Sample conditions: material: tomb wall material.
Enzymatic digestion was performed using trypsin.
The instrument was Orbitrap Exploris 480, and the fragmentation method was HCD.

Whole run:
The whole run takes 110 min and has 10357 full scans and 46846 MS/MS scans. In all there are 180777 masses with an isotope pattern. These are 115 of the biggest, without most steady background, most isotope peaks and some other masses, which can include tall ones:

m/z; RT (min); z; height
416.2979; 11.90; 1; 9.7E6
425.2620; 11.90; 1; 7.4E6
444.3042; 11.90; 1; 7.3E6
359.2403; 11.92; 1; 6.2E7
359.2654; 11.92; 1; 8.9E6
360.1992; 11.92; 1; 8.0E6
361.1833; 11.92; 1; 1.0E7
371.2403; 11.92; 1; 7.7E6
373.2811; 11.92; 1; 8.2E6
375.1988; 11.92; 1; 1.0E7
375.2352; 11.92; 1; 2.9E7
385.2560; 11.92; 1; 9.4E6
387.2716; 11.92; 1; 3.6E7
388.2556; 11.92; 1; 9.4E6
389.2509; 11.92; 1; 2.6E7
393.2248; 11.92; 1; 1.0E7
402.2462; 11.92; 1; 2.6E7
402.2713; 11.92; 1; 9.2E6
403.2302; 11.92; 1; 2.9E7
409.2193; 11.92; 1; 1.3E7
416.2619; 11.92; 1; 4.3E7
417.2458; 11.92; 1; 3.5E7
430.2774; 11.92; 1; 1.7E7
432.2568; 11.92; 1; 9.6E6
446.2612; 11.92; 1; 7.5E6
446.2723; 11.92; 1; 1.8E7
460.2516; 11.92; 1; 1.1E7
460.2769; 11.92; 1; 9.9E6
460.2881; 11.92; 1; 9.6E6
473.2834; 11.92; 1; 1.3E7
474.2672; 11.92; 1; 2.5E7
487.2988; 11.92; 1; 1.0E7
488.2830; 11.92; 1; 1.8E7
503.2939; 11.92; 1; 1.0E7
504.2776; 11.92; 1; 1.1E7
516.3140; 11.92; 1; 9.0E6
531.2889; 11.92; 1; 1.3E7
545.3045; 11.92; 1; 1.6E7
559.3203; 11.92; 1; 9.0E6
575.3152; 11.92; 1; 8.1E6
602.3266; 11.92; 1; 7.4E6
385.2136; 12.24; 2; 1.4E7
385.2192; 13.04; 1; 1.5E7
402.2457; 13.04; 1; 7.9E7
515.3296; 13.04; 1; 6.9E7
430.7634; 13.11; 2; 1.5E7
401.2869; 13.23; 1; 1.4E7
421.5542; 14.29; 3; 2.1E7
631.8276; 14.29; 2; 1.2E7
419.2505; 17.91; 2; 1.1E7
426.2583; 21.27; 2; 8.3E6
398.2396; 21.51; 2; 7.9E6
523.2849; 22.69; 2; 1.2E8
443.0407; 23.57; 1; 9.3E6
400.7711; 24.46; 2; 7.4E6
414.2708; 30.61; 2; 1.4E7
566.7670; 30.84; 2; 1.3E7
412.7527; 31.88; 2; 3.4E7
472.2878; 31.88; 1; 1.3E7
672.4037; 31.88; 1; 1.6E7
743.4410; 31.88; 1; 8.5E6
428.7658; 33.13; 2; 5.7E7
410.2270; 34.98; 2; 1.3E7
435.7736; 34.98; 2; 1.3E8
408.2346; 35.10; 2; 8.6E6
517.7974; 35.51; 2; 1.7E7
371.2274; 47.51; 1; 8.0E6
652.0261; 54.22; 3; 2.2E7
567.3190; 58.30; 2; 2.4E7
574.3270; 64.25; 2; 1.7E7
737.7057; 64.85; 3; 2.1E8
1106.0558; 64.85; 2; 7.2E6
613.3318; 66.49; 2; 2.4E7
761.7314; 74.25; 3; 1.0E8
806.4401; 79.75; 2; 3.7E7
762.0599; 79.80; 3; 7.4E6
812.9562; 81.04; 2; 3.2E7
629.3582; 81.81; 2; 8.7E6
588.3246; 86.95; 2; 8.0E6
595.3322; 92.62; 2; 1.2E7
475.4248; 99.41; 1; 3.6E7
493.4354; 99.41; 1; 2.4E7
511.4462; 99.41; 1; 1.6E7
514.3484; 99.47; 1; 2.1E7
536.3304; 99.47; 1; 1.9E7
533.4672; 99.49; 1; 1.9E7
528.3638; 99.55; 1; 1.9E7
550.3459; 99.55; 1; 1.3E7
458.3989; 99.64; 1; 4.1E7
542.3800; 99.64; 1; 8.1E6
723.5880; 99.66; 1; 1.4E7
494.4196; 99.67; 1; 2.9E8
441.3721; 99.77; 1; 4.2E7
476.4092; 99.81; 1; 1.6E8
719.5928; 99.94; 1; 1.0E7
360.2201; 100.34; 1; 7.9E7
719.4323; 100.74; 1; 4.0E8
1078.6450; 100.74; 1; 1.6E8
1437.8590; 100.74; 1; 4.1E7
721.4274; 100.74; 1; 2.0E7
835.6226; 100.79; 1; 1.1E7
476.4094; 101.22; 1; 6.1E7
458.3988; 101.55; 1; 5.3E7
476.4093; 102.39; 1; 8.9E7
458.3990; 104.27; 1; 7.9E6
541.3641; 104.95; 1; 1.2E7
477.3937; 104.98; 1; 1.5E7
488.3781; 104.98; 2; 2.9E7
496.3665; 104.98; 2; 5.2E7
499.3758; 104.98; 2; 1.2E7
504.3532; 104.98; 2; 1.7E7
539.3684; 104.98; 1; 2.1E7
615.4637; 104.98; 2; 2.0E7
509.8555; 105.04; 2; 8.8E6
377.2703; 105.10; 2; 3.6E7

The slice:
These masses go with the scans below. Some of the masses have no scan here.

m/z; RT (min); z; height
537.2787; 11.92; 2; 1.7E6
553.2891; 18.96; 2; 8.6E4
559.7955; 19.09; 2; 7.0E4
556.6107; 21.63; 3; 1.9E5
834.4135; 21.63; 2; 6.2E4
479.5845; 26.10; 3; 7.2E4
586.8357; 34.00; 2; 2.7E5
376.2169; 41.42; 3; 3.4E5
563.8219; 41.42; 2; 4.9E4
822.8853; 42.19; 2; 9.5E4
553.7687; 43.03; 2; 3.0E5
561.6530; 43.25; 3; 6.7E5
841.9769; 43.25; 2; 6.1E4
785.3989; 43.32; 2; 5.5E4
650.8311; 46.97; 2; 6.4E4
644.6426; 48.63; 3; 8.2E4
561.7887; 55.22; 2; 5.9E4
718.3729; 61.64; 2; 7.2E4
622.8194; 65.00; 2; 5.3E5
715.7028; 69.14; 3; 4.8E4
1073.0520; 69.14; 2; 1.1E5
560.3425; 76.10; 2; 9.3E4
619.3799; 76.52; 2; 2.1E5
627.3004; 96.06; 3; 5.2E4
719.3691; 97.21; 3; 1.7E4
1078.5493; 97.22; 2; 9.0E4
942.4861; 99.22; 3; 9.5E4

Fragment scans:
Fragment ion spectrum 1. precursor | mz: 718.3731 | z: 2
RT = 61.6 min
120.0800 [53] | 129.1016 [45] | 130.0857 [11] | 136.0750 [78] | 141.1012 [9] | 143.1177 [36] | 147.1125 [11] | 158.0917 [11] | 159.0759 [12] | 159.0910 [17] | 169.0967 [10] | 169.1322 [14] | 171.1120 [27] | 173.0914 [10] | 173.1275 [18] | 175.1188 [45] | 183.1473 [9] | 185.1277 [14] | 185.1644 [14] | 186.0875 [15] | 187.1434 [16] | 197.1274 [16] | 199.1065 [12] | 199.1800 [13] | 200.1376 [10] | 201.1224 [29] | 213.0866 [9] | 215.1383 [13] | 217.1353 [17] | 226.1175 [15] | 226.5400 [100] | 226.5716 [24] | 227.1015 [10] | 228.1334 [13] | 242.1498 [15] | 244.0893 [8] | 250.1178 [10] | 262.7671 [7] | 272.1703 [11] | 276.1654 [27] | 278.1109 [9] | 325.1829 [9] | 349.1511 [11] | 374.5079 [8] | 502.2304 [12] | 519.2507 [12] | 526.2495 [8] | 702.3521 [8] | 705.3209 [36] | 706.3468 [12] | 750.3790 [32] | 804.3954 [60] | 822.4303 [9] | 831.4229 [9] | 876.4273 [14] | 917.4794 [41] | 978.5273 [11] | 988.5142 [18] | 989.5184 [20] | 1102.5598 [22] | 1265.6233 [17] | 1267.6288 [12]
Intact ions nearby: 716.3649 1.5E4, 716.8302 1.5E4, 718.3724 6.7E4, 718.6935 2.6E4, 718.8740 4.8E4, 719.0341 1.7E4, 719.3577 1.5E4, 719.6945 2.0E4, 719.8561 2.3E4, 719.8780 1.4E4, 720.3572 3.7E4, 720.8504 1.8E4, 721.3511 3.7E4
Possible identities:
* PVHNAIVWQDTR - 0.99
Peak identities:
158.0917  y1-NH3
159.0910  imm. W
169.1322  a2
175.1188  y1
197.1274  b2
276.1654  y2
519.2507  y4
705.3209  y5
804.3954  y6
917.4794  y7
988.5142  y8
989.5184  y8 isotope
1102.5598  y9

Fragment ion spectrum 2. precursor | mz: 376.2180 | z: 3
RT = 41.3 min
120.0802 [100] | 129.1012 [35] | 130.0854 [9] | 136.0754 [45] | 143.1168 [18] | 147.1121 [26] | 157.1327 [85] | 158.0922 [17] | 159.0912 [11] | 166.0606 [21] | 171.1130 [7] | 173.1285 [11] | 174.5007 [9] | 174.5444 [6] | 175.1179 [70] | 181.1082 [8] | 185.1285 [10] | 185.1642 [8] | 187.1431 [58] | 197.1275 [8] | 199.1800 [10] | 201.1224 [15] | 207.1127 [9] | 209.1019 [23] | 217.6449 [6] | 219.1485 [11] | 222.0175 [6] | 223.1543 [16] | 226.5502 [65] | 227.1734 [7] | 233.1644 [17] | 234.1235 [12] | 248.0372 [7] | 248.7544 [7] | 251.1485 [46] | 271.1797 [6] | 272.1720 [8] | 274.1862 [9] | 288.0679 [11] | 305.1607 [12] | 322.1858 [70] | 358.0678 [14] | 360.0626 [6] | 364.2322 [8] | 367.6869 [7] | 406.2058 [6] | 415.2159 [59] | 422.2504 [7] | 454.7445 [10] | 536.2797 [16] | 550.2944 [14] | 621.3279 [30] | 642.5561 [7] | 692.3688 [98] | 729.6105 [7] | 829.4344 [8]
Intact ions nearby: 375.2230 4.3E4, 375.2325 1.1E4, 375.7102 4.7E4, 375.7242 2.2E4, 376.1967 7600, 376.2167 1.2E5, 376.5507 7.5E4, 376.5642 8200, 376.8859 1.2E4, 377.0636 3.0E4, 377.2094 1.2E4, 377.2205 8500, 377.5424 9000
Possible identities:
* ALLHAAEVFR - 0.99
Peak identities:
120.0802  imm. F
157.1327  a2
158.0922  y1-NH3
175.1179  y1
181.1082  int HA-CO
185.1285  b2
199.1800  int LL-CO
209.1019  int HA
223.1543  int LH-CO
227.1734  int LL
251.1485  int LH
305.1607  y2-NH3
322.1858  y2
364.2322  int LLH
406.2058  y7-H2O++
415.2159  y7++
550.2944  y4
621.3279  y5
692.3688  y6
829.4344  y7

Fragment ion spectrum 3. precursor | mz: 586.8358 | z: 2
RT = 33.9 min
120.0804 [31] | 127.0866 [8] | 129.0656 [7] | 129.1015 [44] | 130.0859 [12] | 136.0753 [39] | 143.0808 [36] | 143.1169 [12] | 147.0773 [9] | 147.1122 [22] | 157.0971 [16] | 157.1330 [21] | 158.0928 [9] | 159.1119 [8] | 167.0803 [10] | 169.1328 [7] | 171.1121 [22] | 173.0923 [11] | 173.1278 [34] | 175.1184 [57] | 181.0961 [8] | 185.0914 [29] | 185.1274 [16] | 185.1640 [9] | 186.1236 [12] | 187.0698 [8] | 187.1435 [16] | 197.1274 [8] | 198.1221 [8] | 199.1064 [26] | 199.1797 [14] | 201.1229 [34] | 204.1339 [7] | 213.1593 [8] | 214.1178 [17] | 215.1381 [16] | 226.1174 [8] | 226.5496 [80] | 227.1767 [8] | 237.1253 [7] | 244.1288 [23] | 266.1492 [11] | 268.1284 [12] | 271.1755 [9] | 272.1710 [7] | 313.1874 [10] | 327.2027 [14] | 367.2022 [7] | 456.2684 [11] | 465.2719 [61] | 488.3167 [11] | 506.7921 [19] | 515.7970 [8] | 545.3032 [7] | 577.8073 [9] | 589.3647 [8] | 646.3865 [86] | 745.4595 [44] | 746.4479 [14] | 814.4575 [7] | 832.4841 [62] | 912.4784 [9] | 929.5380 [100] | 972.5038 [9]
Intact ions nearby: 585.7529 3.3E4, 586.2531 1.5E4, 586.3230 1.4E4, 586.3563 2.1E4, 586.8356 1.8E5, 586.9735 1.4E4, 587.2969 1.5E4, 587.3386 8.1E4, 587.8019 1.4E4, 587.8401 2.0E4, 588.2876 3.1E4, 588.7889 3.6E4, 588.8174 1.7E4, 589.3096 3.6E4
Possible identities:
* AATPSVGTTVIR - 0.99
Peak identities:
129.1015  int VG-CO
143.0808  b2
157.0971  int VG
158.0928  y1-NH3
167.0803  int PS-H2O
171.1121  int TP-CO
173.0923  int AT
173.1278  int TV-CO
175.1184  y1
181.0961  int TP-H2O
185.0914  int PS
185.1640  int VI-CO
199.1064  int TP
201.1229  int TV
213.1593  int VI
226.1174  b3-H2O
244.1288  b3
271.1755  y2-NH3
456.2684  y9-H2O++
465.2719  y9++
488.3167  y4
506.7921  y10-H2O++
515.7970  y10++
589.3647  y5
646.3865  y6
745.4595  y7
832.4841  y8
929.5380  y9

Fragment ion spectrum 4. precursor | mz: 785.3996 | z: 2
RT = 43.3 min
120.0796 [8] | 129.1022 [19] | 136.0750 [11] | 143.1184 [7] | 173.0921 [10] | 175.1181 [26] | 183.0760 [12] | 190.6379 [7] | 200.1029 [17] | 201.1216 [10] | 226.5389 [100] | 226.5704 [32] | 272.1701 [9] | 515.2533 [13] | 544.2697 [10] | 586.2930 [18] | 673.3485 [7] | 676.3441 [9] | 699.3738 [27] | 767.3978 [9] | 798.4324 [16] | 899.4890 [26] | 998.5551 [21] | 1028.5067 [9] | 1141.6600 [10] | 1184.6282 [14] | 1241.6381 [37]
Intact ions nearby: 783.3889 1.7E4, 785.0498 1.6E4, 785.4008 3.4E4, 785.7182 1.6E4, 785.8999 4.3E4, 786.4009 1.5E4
Possible identities:
* EAQGGEVTVLAAGPDR - 0.99
Peak identities:
173.0921  a2
175.1181  y1
183.0760  b2-H2O
200.1029  int AQ
201.1216  int VT
515.2533  y5
586.2930  y6
676.3441  y14-H2O++
699.3738  y7
798.4324  y8
899.4890  y9
998.5551  y10
1184.6282  y12
1241.6381  y13

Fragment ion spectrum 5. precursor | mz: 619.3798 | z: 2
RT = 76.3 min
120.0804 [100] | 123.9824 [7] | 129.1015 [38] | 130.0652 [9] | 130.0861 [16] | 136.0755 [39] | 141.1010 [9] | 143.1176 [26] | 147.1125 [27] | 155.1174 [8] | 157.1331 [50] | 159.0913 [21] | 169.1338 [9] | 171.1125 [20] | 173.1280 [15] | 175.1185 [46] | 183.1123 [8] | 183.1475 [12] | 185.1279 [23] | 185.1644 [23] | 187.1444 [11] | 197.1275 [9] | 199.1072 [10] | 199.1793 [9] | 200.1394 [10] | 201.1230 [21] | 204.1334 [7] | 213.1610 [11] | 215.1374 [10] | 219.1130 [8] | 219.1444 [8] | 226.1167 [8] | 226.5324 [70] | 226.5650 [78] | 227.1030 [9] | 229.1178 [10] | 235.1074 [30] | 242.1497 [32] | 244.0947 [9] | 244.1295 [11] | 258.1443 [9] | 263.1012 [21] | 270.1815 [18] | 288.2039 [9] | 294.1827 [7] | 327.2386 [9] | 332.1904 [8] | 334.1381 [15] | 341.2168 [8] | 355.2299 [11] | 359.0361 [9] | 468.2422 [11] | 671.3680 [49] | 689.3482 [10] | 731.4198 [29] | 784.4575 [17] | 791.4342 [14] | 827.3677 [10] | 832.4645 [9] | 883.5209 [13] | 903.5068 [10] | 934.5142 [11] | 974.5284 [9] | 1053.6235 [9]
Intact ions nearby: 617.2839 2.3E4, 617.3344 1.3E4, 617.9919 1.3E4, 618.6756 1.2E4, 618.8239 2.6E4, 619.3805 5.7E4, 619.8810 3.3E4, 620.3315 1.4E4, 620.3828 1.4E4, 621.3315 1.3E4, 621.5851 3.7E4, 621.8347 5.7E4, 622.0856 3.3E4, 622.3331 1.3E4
Possible identities:
* AIGLVLPELQGK - 0.99
Peak identities:
129.1015  y1-H2O
130.0861  y1-NH3
147.1125  y1
157.1331  a2
185.1279  b2
204.1334  y2
242.1497  b3
270.1815  int GLV
327.2386  a4
332.1904  y3
355.2299  b4
468.2422  int PELQ
671.3680  y6
784.4575  y7
883.5209  y8
1053.6235  y10

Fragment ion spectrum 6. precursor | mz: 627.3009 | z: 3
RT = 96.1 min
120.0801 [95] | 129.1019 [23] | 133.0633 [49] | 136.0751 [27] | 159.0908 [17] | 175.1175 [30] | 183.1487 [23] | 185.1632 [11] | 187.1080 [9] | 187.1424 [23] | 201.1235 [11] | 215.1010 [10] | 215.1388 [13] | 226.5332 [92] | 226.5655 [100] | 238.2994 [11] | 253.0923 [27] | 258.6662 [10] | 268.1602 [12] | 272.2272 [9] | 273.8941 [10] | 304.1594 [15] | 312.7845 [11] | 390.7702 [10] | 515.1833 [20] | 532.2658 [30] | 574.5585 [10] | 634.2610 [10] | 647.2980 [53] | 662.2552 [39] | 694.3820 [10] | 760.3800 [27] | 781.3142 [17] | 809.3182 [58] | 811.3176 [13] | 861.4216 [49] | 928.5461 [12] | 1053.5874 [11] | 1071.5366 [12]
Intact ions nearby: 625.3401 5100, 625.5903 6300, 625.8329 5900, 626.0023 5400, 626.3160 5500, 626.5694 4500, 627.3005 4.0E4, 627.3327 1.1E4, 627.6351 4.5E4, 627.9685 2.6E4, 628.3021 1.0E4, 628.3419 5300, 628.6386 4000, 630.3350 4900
Possible identities:
* DHFDFFPLTIDVEER - 0.99
Peak identities:
120.0801  imm. F
175.1175  y1
187.1080  int DV-CO
187.1424  int LT-CO
215.1010  int DV
215.1388  int LT
253.0923  b2
304.1594  y2
515.1833  b4
532.2658  y4
634.2610  a5
647.2980  y5
662.2552  b5
760.3800  y6
809.3182  b6
861.4216  y7

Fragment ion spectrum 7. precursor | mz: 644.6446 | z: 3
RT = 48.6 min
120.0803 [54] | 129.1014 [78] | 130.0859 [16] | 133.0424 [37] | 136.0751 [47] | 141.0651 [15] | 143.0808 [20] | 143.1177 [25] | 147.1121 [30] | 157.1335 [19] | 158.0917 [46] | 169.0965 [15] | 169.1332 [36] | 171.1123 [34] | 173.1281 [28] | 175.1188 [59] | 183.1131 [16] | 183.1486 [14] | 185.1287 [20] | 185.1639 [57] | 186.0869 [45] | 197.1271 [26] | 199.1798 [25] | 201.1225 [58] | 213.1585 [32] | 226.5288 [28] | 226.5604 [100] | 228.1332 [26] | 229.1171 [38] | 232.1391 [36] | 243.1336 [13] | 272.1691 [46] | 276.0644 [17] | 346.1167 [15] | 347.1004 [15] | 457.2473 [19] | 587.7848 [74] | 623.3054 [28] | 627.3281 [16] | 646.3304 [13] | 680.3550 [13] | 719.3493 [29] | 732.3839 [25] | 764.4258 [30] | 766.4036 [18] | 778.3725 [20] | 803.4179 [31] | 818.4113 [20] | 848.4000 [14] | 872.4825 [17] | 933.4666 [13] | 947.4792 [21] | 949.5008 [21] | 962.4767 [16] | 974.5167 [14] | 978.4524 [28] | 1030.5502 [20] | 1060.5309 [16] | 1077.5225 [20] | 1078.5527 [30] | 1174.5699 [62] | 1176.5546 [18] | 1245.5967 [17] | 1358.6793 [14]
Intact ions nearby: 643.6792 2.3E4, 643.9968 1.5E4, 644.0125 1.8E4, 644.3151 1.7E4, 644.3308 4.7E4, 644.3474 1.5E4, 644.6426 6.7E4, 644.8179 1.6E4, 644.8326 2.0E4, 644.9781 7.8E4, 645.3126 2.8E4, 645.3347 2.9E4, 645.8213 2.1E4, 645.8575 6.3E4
Possible identities:
* NAC(cam)DILAPVAESTKDDGR - 0.99
Peak identities:
133.0424  imm. C(cam)
158.0917  a2
175.1188  y1
186.0869  b2
232.1391  y2
346.1167  b3
347.1004  int AC(cam)D
587.7848  y11++
623.3054  y12++
778.3725  y7
978.4524  y9
1077.5225  y10
1174.5699  y11
1245.5967  y12
1358.6793  y13

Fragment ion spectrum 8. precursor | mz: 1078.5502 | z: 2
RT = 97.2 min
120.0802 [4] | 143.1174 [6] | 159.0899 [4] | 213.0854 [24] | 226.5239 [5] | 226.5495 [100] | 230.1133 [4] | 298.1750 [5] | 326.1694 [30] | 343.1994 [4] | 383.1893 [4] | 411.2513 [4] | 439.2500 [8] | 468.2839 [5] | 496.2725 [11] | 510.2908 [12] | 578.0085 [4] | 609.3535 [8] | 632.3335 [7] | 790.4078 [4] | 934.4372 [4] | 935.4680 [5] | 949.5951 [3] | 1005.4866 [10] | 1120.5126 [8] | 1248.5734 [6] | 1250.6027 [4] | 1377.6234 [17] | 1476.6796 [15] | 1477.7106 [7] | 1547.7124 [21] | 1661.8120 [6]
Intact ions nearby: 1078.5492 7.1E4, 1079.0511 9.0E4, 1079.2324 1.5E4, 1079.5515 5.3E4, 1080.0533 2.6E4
Possible identities:
* GIPDIIAVEQDASGSAWDLAK - 0.99
Peak identities:
143.1174  a2
159.0899  imm. W
326.1694  int IPD
383.1893  b4
439.2500  int IPDI
496.2725  b5
510.2908  int PDIIA
609.3535  b6
632.3335  y5
790.4078  y7
1005.4866  y10
1120.5126  y11
1248.5734  y12
1377.6234  y13
1476.6796  y14
1547.7124  y15

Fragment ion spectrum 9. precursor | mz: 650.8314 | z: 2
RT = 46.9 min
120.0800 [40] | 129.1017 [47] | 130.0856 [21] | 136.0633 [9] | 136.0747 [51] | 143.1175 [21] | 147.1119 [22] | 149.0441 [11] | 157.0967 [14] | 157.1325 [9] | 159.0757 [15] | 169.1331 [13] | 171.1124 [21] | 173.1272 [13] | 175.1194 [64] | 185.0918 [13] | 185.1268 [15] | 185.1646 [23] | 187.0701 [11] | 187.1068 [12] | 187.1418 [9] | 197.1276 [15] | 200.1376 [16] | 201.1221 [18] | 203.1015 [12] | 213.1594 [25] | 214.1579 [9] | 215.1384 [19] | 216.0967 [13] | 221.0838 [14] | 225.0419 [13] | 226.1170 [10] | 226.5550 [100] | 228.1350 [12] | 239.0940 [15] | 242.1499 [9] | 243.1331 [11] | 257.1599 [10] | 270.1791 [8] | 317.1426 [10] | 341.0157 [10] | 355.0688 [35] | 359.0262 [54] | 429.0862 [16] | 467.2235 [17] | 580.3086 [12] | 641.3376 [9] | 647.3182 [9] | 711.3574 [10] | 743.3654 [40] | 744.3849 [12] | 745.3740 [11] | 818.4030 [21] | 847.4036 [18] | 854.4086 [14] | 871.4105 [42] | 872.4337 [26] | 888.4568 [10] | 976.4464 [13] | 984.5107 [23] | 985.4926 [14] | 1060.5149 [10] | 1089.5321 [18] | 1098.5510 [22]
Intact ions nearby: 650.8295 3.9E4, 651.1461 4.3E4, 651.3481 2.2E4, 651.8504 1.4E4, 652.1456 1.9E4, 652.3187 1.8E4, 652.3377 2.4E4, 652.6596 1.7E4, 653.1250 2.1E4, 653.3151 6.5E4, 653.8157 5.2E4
Possible identities:
* TTNLQYIYER - 0.99
Peak identities:
136.0747  imm. Y
175.1194  y1
185.0918  b2-H2O
203.1015  b2
317.1426  b3
467.2235  y3
580.3086  y4
743.3654  y5
854.4086  y6-NH3
871.4105  y6
984.5107  y7
1098.5510  y8

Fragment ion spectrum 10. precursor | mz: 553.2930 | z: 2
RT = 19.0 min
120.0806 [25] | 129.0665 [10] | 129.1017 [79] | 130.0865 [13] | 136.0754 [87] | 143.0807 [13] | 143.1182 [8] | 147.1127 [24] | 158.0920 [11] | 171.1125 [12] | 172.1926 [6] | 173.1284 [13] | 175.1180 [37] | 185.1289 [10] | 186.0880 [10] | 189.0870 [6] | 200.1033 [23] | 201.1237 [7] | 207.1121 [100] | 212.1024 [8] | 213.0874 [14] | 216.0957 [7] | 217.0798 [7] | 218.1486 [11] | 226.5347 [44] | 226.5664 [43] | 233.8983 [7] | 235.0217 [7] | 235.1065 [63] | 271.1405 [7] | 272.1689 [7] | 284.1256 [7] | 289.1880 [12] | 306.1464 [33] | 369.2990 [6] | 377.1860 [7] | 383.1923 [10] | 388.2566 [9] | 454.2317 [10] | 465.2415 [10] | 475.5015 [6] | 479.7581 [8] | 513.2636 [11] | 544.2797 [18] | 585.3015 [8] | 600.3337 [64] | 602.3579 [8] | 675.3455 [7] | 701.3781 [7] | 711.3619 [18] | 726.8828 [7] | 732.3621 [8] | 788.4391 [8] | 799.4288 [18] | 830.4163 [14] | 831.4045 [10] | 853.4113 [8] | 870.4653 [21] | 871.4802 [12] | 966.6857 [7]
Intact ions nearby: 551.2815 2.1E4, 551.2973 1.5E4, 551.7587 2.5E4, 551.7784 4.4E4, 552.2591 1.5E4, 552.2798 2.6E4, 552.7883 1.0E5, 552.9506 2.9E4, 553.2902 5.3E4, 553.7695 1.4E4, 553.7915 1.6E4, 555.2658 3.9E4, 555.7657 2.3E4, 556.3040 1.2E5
Possible identities:
* AYAAQPDVAAK at M+1 - 0.90
Peak identities:
129.1017  y1-H2O
130.0865  y1-NH3
136.0754  imm. Y
143.0807  int AA
143.1182  int VA-CO
147.1127  y1
171.1125  int VA
200.1033  int AQ
201.1237  y2-NH3
207.1121  a2
213.0874  int PD
218.1486  y2
235.1065  b2
271.1405  int AAQ
289.1880  y3
306.1464  b3
377.1860  b4
383.1923  int PDVA
388.2566  y4
454.2317  int PDVAA
544.2797  precursor-NH3++
600.3337  y6
711.3619  y7-NH3
799.4288  y8
870.4653  y9

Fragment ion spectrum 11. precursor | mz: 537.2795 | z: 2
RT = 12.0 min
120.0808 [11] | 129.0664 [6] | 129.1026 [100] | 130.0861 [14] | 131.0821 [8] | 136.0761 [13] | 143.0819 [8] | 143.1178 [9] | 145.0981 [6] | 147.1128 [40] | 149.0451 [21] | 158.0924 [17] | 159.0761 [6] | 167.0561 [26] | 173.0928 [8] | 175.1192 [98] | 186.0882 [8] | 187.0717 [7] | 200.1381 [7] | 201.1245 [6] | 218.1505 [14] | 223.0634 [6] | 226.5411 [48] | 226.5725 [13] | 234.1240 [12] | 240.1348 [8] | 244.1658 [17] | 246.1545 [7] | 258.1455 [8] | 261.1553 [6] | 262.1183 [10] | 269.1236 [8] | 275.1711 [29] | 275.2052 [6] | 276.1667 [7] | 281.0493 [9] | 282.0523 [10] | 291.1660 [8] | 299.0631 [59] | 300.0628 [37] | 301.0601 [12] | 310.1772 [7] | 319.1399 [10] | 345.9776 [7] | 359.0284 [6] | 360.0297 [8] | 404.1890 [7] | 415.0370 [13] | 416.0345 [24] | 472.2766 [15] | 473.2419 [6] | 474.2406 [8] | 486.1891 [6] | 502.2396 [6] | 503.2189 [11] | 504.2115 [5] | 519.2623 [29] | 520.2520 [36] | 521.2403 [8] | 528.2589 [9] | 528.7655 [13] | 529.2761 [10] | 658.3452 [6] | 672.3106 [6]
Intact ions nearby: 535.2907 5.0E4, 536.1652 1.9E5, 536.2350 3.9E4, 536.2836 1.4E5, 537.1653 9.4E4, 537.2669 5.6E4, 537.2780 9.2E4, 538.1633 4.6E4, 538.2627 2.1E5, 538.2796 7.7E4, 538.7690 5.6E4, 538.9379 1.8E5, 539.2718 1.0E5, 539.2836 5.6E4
Possible identities: unknown

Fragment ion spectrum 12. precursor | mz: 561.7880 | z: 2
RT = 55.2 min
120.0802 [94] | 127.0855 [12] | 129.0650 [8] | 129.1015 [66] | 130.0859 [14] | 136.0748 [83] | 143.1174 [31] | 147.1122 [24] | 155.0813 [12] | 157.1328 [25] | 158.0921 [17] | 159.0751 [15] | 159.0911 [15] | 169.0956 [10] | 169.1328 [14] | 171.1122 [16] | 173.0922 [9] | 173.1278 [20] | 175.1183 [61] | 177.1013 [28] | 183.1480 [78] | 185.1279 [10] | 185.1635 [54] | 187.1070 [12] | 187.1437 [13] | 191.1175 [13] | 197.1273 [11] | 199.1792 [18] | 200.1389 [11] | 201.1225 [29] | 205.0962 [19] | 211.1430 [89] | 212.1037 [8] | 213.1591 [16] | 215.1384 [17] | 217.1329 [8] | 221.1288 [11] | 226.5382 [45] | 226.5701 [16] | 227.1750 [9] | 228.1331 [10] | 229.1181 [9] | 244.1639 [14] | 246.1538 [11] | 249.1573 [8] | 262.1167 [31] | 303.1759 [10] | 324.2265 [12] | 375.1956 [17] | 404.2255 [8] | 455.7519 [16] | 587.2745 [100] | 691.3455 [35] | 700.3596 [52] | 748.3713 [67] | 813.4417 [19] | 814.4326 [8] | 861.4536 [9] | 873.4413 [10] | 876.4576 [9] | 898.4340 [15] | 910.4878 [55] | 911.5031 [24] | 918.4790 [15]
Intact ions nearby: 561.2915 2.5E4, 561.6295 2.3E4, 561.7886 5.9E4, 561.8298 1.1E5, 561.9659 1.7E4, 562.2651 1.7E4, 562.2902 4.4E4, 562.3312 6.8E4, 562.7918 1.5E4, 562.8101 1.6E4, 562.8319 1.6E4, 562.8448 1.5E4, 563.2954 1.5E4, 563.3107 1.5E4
Possible identities:
* GFGLGPSFQGR - 0.98
Peak identities:
120.0802  imm. F
158.0921  y1-NH3
175.1183  y1
177.1013  a2
205.0962  b2
228.1331  int GLG
262.1167  b3
375.1956  b4
691.3455  y6
748.3713  y7
861.4536  y8
918.4790  y9

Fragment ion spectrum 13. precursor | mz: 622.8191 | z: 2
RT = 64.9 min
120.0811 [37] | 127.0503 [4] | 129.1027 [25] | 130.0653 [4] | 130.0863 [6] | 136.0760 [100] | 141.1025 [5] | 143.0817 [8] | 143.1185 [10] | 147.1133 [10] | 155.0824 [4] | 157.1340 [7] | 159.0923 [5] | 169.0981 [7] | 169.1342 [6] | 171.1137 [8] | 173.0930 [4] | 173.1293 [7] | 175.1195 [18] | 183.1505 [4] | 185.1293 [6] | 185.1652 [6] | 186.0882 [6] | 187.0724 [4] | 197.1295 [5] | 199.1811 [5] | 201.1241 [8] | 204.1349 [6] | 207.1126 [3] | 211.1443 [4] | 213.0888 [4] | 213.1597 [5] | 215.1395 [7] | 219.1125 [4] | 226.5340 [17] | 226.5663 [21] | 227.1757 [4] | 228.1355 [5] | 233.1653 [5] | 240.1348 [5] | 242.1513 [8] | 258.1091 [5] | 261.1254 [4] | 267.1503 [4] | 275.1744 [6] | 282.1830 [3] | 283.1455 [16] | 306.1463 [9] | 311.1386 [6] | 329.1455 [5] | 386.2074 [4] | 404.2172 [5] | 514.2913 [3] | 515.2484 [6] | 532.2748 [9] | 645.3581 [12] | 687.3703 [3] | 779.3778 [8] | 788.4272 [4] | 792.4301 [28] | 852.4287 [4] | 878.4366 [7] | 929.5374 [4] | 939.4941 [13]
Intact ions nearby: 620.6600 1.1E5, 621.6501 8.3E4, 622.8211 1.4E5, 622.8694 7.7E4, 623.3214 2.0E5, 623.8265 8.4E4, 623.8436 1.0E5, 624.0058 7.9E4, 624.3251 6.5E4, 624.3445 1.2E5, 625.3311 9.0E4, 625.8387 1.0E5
Possible identities:
* AAYFFIQEAGK - 0.99
Peak identities:
120.0811  imm. F
129.1027  y1-H2O
130.0863  y1-NH3
136.0760  imm. Y
143.0817  b2
147.1133  y1
204.1349  y2
242.1513  int IQ
258.1091  int QE
275.1744  y3
283.1455  int YF-CO
306.1463  b3
311.1386  int YF
329.1455  int QEA
386.2074  y4-H2O
404.2172  y4
515.2484  y5-NH3
532.2748  y5
645.3581  y6
792.4301  y7
939.4941  y8

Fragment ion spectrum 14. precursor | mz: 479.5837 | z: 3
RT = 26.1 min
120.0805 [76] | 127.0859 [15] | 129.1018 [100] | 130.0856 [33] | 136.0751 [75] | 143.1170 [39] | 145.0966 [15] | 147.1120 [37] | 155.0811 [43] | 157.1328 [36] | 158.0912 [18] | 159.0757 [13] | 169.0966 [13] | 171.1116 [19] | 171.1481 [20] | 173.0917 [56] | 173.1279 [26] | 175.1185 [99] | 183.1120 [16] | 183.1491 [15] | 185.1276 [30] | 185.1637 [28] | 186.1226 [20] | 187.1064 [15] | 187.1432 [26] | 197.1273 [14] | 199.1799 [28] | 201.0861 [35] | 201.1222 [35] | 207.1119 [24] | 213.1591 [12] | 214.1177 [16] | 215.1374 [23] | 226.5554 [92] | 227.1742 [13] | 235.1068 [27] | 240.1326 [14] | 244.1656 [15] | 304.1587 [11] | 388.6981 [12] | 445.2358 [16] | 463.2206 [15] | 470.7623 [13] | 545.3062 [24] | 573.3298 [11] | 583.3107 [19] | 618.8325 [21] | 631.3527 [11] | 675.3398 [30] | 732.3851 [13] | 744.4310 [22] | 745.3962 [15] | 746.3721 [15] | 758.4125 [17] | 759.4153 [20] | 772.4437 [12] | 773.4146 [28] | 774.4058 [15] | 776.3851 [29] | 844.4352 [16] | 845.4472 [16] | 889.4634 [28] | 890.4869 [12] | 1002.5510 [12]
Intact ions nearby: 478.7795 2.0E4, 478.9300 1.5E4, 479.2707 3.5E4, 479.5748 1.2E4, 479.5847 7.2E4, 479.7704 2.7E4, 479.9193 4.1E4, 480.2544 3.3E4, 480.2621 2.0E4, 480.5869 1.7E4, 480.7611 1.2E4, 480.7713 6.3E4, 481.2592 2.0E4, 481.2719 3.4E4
Possible identities:
* AEAYILTKEEGGR - 0.99
Peak identities:
136.0751  imm. Y
158.0912  y1-NH3
173.0917  a2
175.1185  y1
201.0861  b2
388.6981  y7++
445.2358  y8++
583.3107  y10++
618.8325  y11++
675.3398  y6
776.3851  y7
889.4634  y8
890.4869  b8
1002.5510  y9

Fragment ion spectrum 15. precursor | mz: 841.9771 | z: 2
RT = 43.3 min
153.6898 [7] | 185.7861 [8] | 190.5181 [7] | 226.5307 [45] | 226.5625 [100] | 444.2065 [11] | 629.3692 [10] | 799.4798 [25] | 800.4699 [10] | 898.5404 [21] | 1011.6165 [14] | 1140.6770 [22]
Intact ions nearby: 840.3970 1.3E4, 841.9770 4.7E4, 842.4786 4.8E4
Possible identities:
* INSEVEIVGIRPTQK - 0.90
Peak identities:
444.2065  b4
629.3692  y5
799.4798  y7
898.5404  y8
1011.6165  y9
1140.6770  y10

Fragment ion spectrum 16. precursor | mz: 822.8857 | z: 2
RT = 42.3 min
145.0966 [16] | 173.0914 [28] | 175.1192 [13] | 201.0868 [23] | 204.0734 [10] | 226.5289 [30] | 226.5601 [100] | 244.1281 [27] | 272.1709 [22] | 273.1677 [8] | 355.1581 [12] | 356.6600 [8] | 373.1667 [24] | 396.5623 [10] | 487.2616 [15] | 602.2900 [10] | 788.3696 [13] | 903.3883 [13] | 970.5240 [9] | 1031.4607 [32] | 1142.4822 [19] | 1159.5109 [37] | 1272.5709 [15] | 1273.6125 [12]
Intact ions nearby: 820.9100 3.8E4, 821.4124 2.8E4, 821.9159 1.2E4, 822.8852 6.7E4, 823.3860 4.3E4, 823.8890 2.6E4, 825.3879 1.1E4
Possible identities:
* TAAEIQQDWDTNPR - 0.99
Peak identities:
145.0966  a2
173.0914  b2
175.1192  y1
201.0868  int AE
244.1281  b3
272.1709  y2
355.1581  b4-H2O
373.1667  b4
487.2616  y4
602.2900  y5
788.3696  y6
903.3883  y7
1031.4607  y8
1142.4822  y9-NH3
1159.5109  y9

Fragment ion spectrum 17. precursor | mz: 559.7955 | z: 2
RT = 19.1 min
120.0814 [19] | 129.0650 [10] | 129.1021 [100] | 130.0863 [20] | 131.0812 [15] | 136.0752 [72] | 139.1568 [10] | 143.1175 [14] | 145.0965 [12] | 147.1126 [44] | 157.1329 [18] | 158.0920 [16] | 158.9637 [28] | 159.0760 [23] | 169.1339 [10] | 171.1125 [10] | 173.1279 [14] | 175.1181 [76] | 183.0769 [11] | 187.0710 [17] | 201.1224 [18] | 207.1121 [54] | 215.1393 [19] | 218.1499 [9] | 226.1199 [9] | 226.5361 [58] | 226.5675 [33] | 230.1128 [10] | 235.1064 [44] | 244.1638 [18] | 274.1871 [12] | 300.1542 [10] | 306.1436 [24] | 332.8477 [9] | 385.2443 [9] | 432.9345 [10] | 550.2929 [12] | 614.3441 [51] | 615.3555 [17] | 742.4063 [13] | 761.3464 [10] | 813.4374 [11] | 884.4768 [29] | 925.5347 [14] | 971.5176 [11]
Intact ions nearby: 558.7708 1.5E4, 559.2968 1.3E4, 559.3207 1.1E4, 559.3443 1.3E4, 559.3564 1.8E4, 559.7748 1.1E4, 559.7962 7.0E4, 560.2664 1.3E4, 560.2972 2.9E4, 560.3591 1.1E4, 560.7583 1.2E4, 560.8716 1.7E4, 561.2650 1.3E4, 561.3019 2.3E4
Possible identities: unassigned

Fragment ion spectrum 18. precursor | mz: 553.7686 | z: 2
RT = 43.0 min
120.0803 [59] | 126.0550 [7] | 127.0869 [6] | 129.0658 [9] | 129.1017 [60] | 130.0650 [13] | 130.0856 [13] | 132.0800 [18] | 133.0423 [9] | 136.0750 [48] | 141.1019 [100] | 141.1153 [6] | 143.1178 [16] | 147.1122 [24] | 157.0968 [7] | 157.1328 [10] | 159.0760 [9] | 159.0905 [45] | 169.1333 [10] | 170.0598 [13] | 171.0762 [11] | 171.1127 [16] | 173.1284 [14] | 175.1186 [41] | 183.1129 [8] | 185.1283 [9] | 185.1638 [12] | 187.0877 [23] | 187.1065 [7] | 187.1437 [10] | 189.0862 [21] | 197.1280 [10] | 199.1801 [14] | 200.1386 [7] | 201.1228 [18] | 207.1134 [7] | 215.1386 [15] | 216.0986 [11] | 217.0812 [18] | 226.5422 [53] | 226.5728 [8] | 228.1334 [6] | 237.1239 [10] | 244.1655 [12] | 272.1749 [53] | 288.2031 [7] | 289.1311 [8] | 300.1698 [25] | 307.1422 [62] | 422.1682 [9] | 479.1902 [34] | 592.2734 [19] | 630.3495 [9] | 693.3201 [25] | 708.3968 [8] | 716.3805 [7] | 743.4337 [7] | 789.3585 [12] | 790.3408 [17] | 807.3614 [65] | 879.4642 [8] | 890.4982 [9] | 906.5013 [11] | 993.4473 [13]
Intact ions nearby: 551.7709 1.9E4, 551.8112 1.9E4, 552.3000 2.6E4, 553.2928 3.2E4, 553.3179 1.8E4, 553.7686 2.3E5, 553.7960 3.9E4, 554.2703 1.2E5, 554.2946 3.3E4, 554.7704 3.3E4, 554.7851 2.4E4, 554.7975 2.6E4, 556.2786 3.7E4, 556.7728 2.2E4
Possible identities:
* LWNTLGDC(cam)K - 0.99
Peak identities:
129.1017  y1-H2O
130.0856  y1-NH3
133.0423  imm. C(cam)
147.1122  y1
159.0905  imm. W
272.1749  a2
289.1311  y2-H2O
300.1698  b2
307.1422  y2
422.1682  y3
479.1902  y4
592.2734  y5
693.3201  y6
789.3585  y7-H2O
790.3408  y7-NH3
807.3614  y7
993.4473  y8

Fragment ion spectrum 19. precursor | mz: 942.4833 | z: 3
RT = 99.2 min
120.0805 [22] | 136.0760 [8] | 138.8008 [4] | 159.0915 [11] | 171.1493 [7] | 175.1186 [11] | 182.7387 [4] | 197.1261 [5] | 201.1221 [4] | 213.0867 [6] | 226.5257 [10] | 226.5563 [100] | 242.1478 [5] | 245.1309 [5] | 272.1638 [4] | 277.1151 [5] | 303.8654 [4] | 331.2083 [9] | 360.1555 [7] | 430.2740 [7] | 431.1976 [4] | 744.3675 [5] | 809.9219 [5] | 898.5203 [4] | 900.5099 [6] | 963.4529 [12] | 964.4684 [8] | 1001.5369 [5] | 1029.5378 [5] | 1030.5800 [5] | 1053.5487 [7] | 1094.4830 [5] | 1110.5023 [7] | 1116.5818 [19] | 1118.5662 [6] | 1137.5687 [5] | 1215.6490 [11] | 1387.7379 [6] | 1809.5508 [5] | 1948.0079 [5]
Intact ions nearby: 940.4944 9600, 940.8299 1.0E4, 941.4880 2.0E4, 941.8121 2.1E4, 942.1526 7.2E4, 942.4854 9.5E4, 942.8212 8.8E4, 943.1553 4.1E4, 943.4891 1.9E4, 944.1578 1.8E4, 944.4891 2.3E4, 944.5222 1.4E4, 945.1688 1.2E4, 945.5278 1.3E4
Possible identities:
* VVPGSEFFQGLFETAVSEDELLVGVR at M+1 - 0.75
* VVPGSEFFQ(deam)GLFETAVSEDELLVGVR - 0.15
Deamidation and a 13C precursor both add about 1 Da.
Peak identities (first sequence):
120.0805  imm. F
171.1493  a2
175.1186  y1
331.2083  y3
430.2740  y4
900.5099  y8
1029.5378  y9
1116.5818  y10
1215.6490  y11
1387.7379  y13

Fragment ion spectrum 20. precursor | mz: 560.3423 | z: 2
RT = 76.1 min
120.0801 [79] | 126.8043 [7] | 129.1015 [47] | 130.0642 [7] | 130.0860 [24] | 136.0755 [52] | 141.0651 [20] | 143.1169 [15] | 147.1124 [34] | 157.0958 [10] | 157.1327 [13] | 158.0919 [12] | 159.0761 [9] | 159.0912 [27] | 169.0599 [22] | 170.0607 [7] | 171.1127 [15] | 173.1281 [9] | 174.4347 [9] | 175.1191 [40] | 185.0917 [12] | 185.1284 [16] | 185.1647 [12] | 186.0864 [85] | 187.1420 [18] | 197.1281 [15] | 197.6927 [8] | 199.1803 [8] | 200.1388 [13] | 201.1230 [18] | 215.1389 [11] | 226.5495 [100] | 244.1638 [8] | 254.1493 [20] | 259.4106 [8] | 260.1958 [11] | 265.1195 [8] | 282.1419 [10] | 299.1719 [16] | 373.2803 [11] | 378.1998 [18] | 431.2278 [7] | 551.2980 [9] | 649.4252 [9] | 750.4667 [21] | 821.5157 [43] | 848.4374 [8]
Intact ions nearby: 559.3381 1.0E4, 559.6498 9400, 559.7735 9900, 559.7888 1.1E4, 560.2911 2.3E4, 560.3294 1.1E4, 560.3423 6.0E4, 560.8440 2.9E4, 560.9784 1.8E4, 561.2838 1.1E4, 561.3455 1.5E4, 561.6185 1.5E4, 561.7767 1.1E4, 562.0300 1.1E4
Possible identities:
* ANIATYLLLK - 0.99
Peak identities:
129.1015  y1-H2O
130.0860  y1-NH3
136.0755  imm. Y
147.1124  y1
158.0919  a2
169.0599  b2-NH3
186.0864  b2
260.1958  y2
282.1419  b3-NH3
299.1719  b3
373.2803  y3
378.1998  int TYL
649.4252  y5
750.4667  y6
821.5157  y7

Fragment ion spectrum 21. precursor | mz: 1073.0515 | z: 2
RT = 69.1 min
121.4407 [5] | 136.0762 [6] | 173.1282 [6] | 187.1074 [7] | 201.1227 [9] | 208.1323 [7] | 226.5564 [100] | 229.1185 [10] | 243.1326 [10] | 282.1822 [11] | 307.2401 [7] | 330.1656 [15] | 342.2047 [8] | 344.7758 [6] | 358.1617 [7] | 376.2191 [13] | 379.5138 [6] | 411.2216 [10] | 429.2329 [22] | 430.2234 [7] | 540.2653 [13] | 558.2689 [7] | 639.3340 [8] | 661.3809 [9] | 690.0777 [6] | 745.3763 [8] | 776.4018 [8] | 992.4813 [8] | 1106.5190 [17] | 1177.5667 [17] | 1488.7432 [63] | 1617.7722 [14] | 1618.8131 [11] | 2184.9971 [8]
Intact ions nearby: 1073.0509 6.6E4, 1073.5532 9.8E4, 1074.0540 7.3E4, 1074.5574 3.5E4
Possible identities:
* VSIEVEPTLANDTDATIASAK - 0.99
Peak identities:
187.1074  b2
201.1227  y2-NH3
229.1185  int EV
243.1326  int IE
282.1822  b3-H2O
330.1656  int SIE
376.2191  y4
411.2216  b4-H2O
429.2329  b4
639.3340  b6-H2O
661.3809  y7
776.4018  y8
992.4813  y10
1106.5190  y11
1177.5667  y12
1488.7432  y15
1617.7722  y16

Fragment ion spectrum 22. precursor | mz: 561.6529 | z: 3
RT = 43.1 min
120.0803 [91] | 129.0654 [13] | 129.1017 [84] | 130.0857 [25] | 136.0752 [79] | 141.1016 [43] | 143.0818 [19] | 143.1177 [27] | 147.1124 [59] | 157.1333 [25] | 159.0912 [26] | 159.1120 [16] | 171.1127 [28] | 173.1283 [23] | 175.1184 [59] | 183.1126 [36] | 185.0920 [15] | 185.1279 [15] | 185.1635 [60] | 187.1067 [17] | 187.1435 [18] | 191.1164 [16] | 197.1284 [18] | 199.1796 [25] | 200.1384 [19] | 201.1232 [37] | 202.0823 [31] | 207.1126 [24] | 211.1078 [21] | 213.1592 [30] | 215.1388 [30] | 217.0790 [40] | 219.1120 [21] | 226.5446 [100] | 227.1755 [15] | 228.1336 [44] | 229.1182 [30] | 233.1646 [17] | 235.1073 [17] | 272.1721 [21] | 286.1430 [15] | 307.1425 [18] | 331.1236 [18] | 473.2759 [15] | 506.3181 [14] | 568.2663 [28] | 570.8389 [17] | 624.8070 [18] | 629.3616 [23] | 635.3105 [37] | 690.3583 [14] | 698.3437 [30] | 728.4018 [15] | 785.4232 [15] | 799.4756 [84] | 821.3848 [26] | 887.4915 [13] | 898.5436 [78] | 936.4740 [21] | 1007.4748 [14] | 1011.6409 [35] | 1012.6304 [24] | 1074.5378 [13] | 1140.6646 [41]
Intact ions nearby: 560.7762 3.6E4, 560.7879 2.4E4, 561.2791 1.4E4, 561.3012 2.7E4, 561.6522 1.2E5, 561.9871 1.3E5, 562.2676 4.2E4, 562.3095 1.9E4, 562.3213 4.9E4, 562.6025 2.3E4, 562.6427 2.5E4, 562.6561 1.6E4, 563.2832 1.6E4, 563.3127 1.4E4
The same neutral mass as scan 15, in a different charge state and at about the same time. Recurring here: scan 15's y5, y7, y8 and y10.
Possible identities:
* INSEVEIVGIRPTQK - 0.99
Peak identities:
129.1017  y1-H2O
130.0857  y1-NH3
147.1124  y1
200.1384  a2
211.1078  b2-NH3
228.1336  b2
331.1236  int NSE
473.2759  y4
506.3181  y9++
570.8389  y10++
629.3616  y5
728.4018  y13++
785.4232  y14++
799.4756  y7
898.5436  y8
1011.6409  y9
1140.6646  y10

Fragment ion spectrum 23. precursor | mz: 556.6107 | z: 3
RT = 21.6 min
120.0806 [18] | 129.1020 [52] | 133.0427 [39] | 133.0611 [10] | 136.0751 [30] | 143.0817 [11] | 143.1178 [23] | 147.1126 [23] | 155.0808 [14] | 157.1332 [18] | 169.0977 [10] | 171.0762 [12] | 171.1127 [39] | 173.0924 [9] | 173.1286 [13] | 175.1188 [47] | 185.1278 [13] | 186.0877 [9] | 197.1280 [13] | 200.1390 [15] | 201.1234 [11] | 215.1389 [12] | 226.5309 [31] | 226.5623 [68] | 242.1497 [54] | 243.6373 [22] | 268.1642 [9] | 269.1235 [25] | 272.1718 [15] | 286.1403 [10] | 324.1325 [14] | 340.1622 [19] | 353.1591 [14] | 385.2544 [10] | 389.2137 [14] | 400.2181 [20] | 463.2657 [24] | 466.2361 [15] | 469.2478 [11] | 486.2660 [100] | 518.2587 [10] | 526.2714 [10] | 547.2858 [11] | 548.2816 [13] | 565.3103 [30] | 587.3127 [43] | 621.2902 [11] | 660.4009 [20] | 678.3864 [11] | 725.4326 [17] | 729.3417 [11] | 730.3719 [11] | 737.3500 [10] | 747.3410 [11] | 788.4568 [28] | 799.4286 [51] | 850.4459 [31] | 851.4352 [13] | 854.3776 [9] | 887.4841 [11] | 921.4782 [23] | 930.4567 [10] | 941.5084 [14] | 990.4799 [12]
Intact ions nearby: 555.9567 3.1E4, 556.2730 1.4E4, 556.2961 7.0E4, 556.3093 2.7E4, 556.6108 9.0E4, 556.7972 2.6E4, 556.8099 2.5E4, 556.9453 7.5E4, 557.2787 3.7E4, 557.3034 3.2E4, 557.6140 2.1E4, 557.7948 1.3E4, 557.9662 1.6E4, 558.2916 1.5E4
Possible identities:
* ITNHVLGDAC(cam)TPGNAK - 0.99
Peak identities:
129.1020  y1-H2O
133.0427  imm. C(cam)
147.1126  y1
197.1280  b2-H2O
200.1390  y2-H2O
201.1234  y2-NH3
215.1389  b2
243.6373  y5++
269.1235  int PGN
286.1403  int LGD
340.1622  int PGNA
353.1591  int TNH
389.2137  y4
466.2361  b4
486.2660  y5
548.2816  b5-NH3
565.3103  b5
587.3127  y6
678.3864  b6
729.3417  y7-H2O
747.3410  y7
850.4459  b8
921.4782  b9

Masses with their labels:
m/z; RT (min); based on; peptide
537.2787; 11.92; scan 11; unassigned
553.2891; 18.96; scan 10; AYAAQPDVAAK at M+1
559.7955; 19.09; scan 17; unassigned
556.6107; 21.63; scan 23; ITNHVLGDAC(cam)TPGNAK
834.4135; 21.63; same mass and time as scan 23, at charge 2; ITNHVLGDAC(cam)TPGNAK
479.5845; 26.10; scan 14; AEAYILTKEEGGR
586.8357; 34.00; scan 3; AATPSVGTTVIR
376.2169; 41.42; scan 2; ALLHAAEVFR
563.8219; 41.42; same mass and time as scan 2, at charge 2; ALLHAAEVFR
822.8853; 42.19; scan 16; TAAEIQQDWDTNPR
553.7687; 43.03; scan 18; LWNTLGDC(cam)K
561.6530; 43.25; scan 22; INSEVEIVGIRPTQK
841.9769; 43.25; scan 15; INSEVEIVGIRPTQK
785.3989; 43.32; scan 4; EAQGGEVTVLAAGPDR
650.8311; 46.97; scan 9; TTNLQYIYER
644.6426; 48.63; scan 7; NAC(cam)DILAPVAESTKDDGR
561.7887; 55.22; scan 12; GFGLGPSFQGR
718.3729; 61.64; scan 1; PVHNAIVWQDTR
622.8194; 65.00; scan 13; AAYFFIQEAGK
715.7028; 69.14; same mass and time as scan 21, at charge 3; VSIEVEPTLANDTDATIASAK
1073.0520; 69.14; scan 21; VSIEVEPTLANDTDATIASAK
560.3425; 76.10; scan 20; ANIATYLLLK
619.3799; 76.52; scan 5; AIGLVLPELQGK
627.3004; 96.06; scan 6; DHFDFFPLTIDVEER
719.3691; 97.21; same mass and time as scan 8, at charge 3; GIPDIIAVEQDASGSAWDLAK
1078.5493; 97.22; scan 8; GIPDIIAVEQDASGSAWDLAK
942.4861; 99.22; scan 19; VVPGSEFFQGLFETAVSEDELLVGVR at M+1 (uncertain)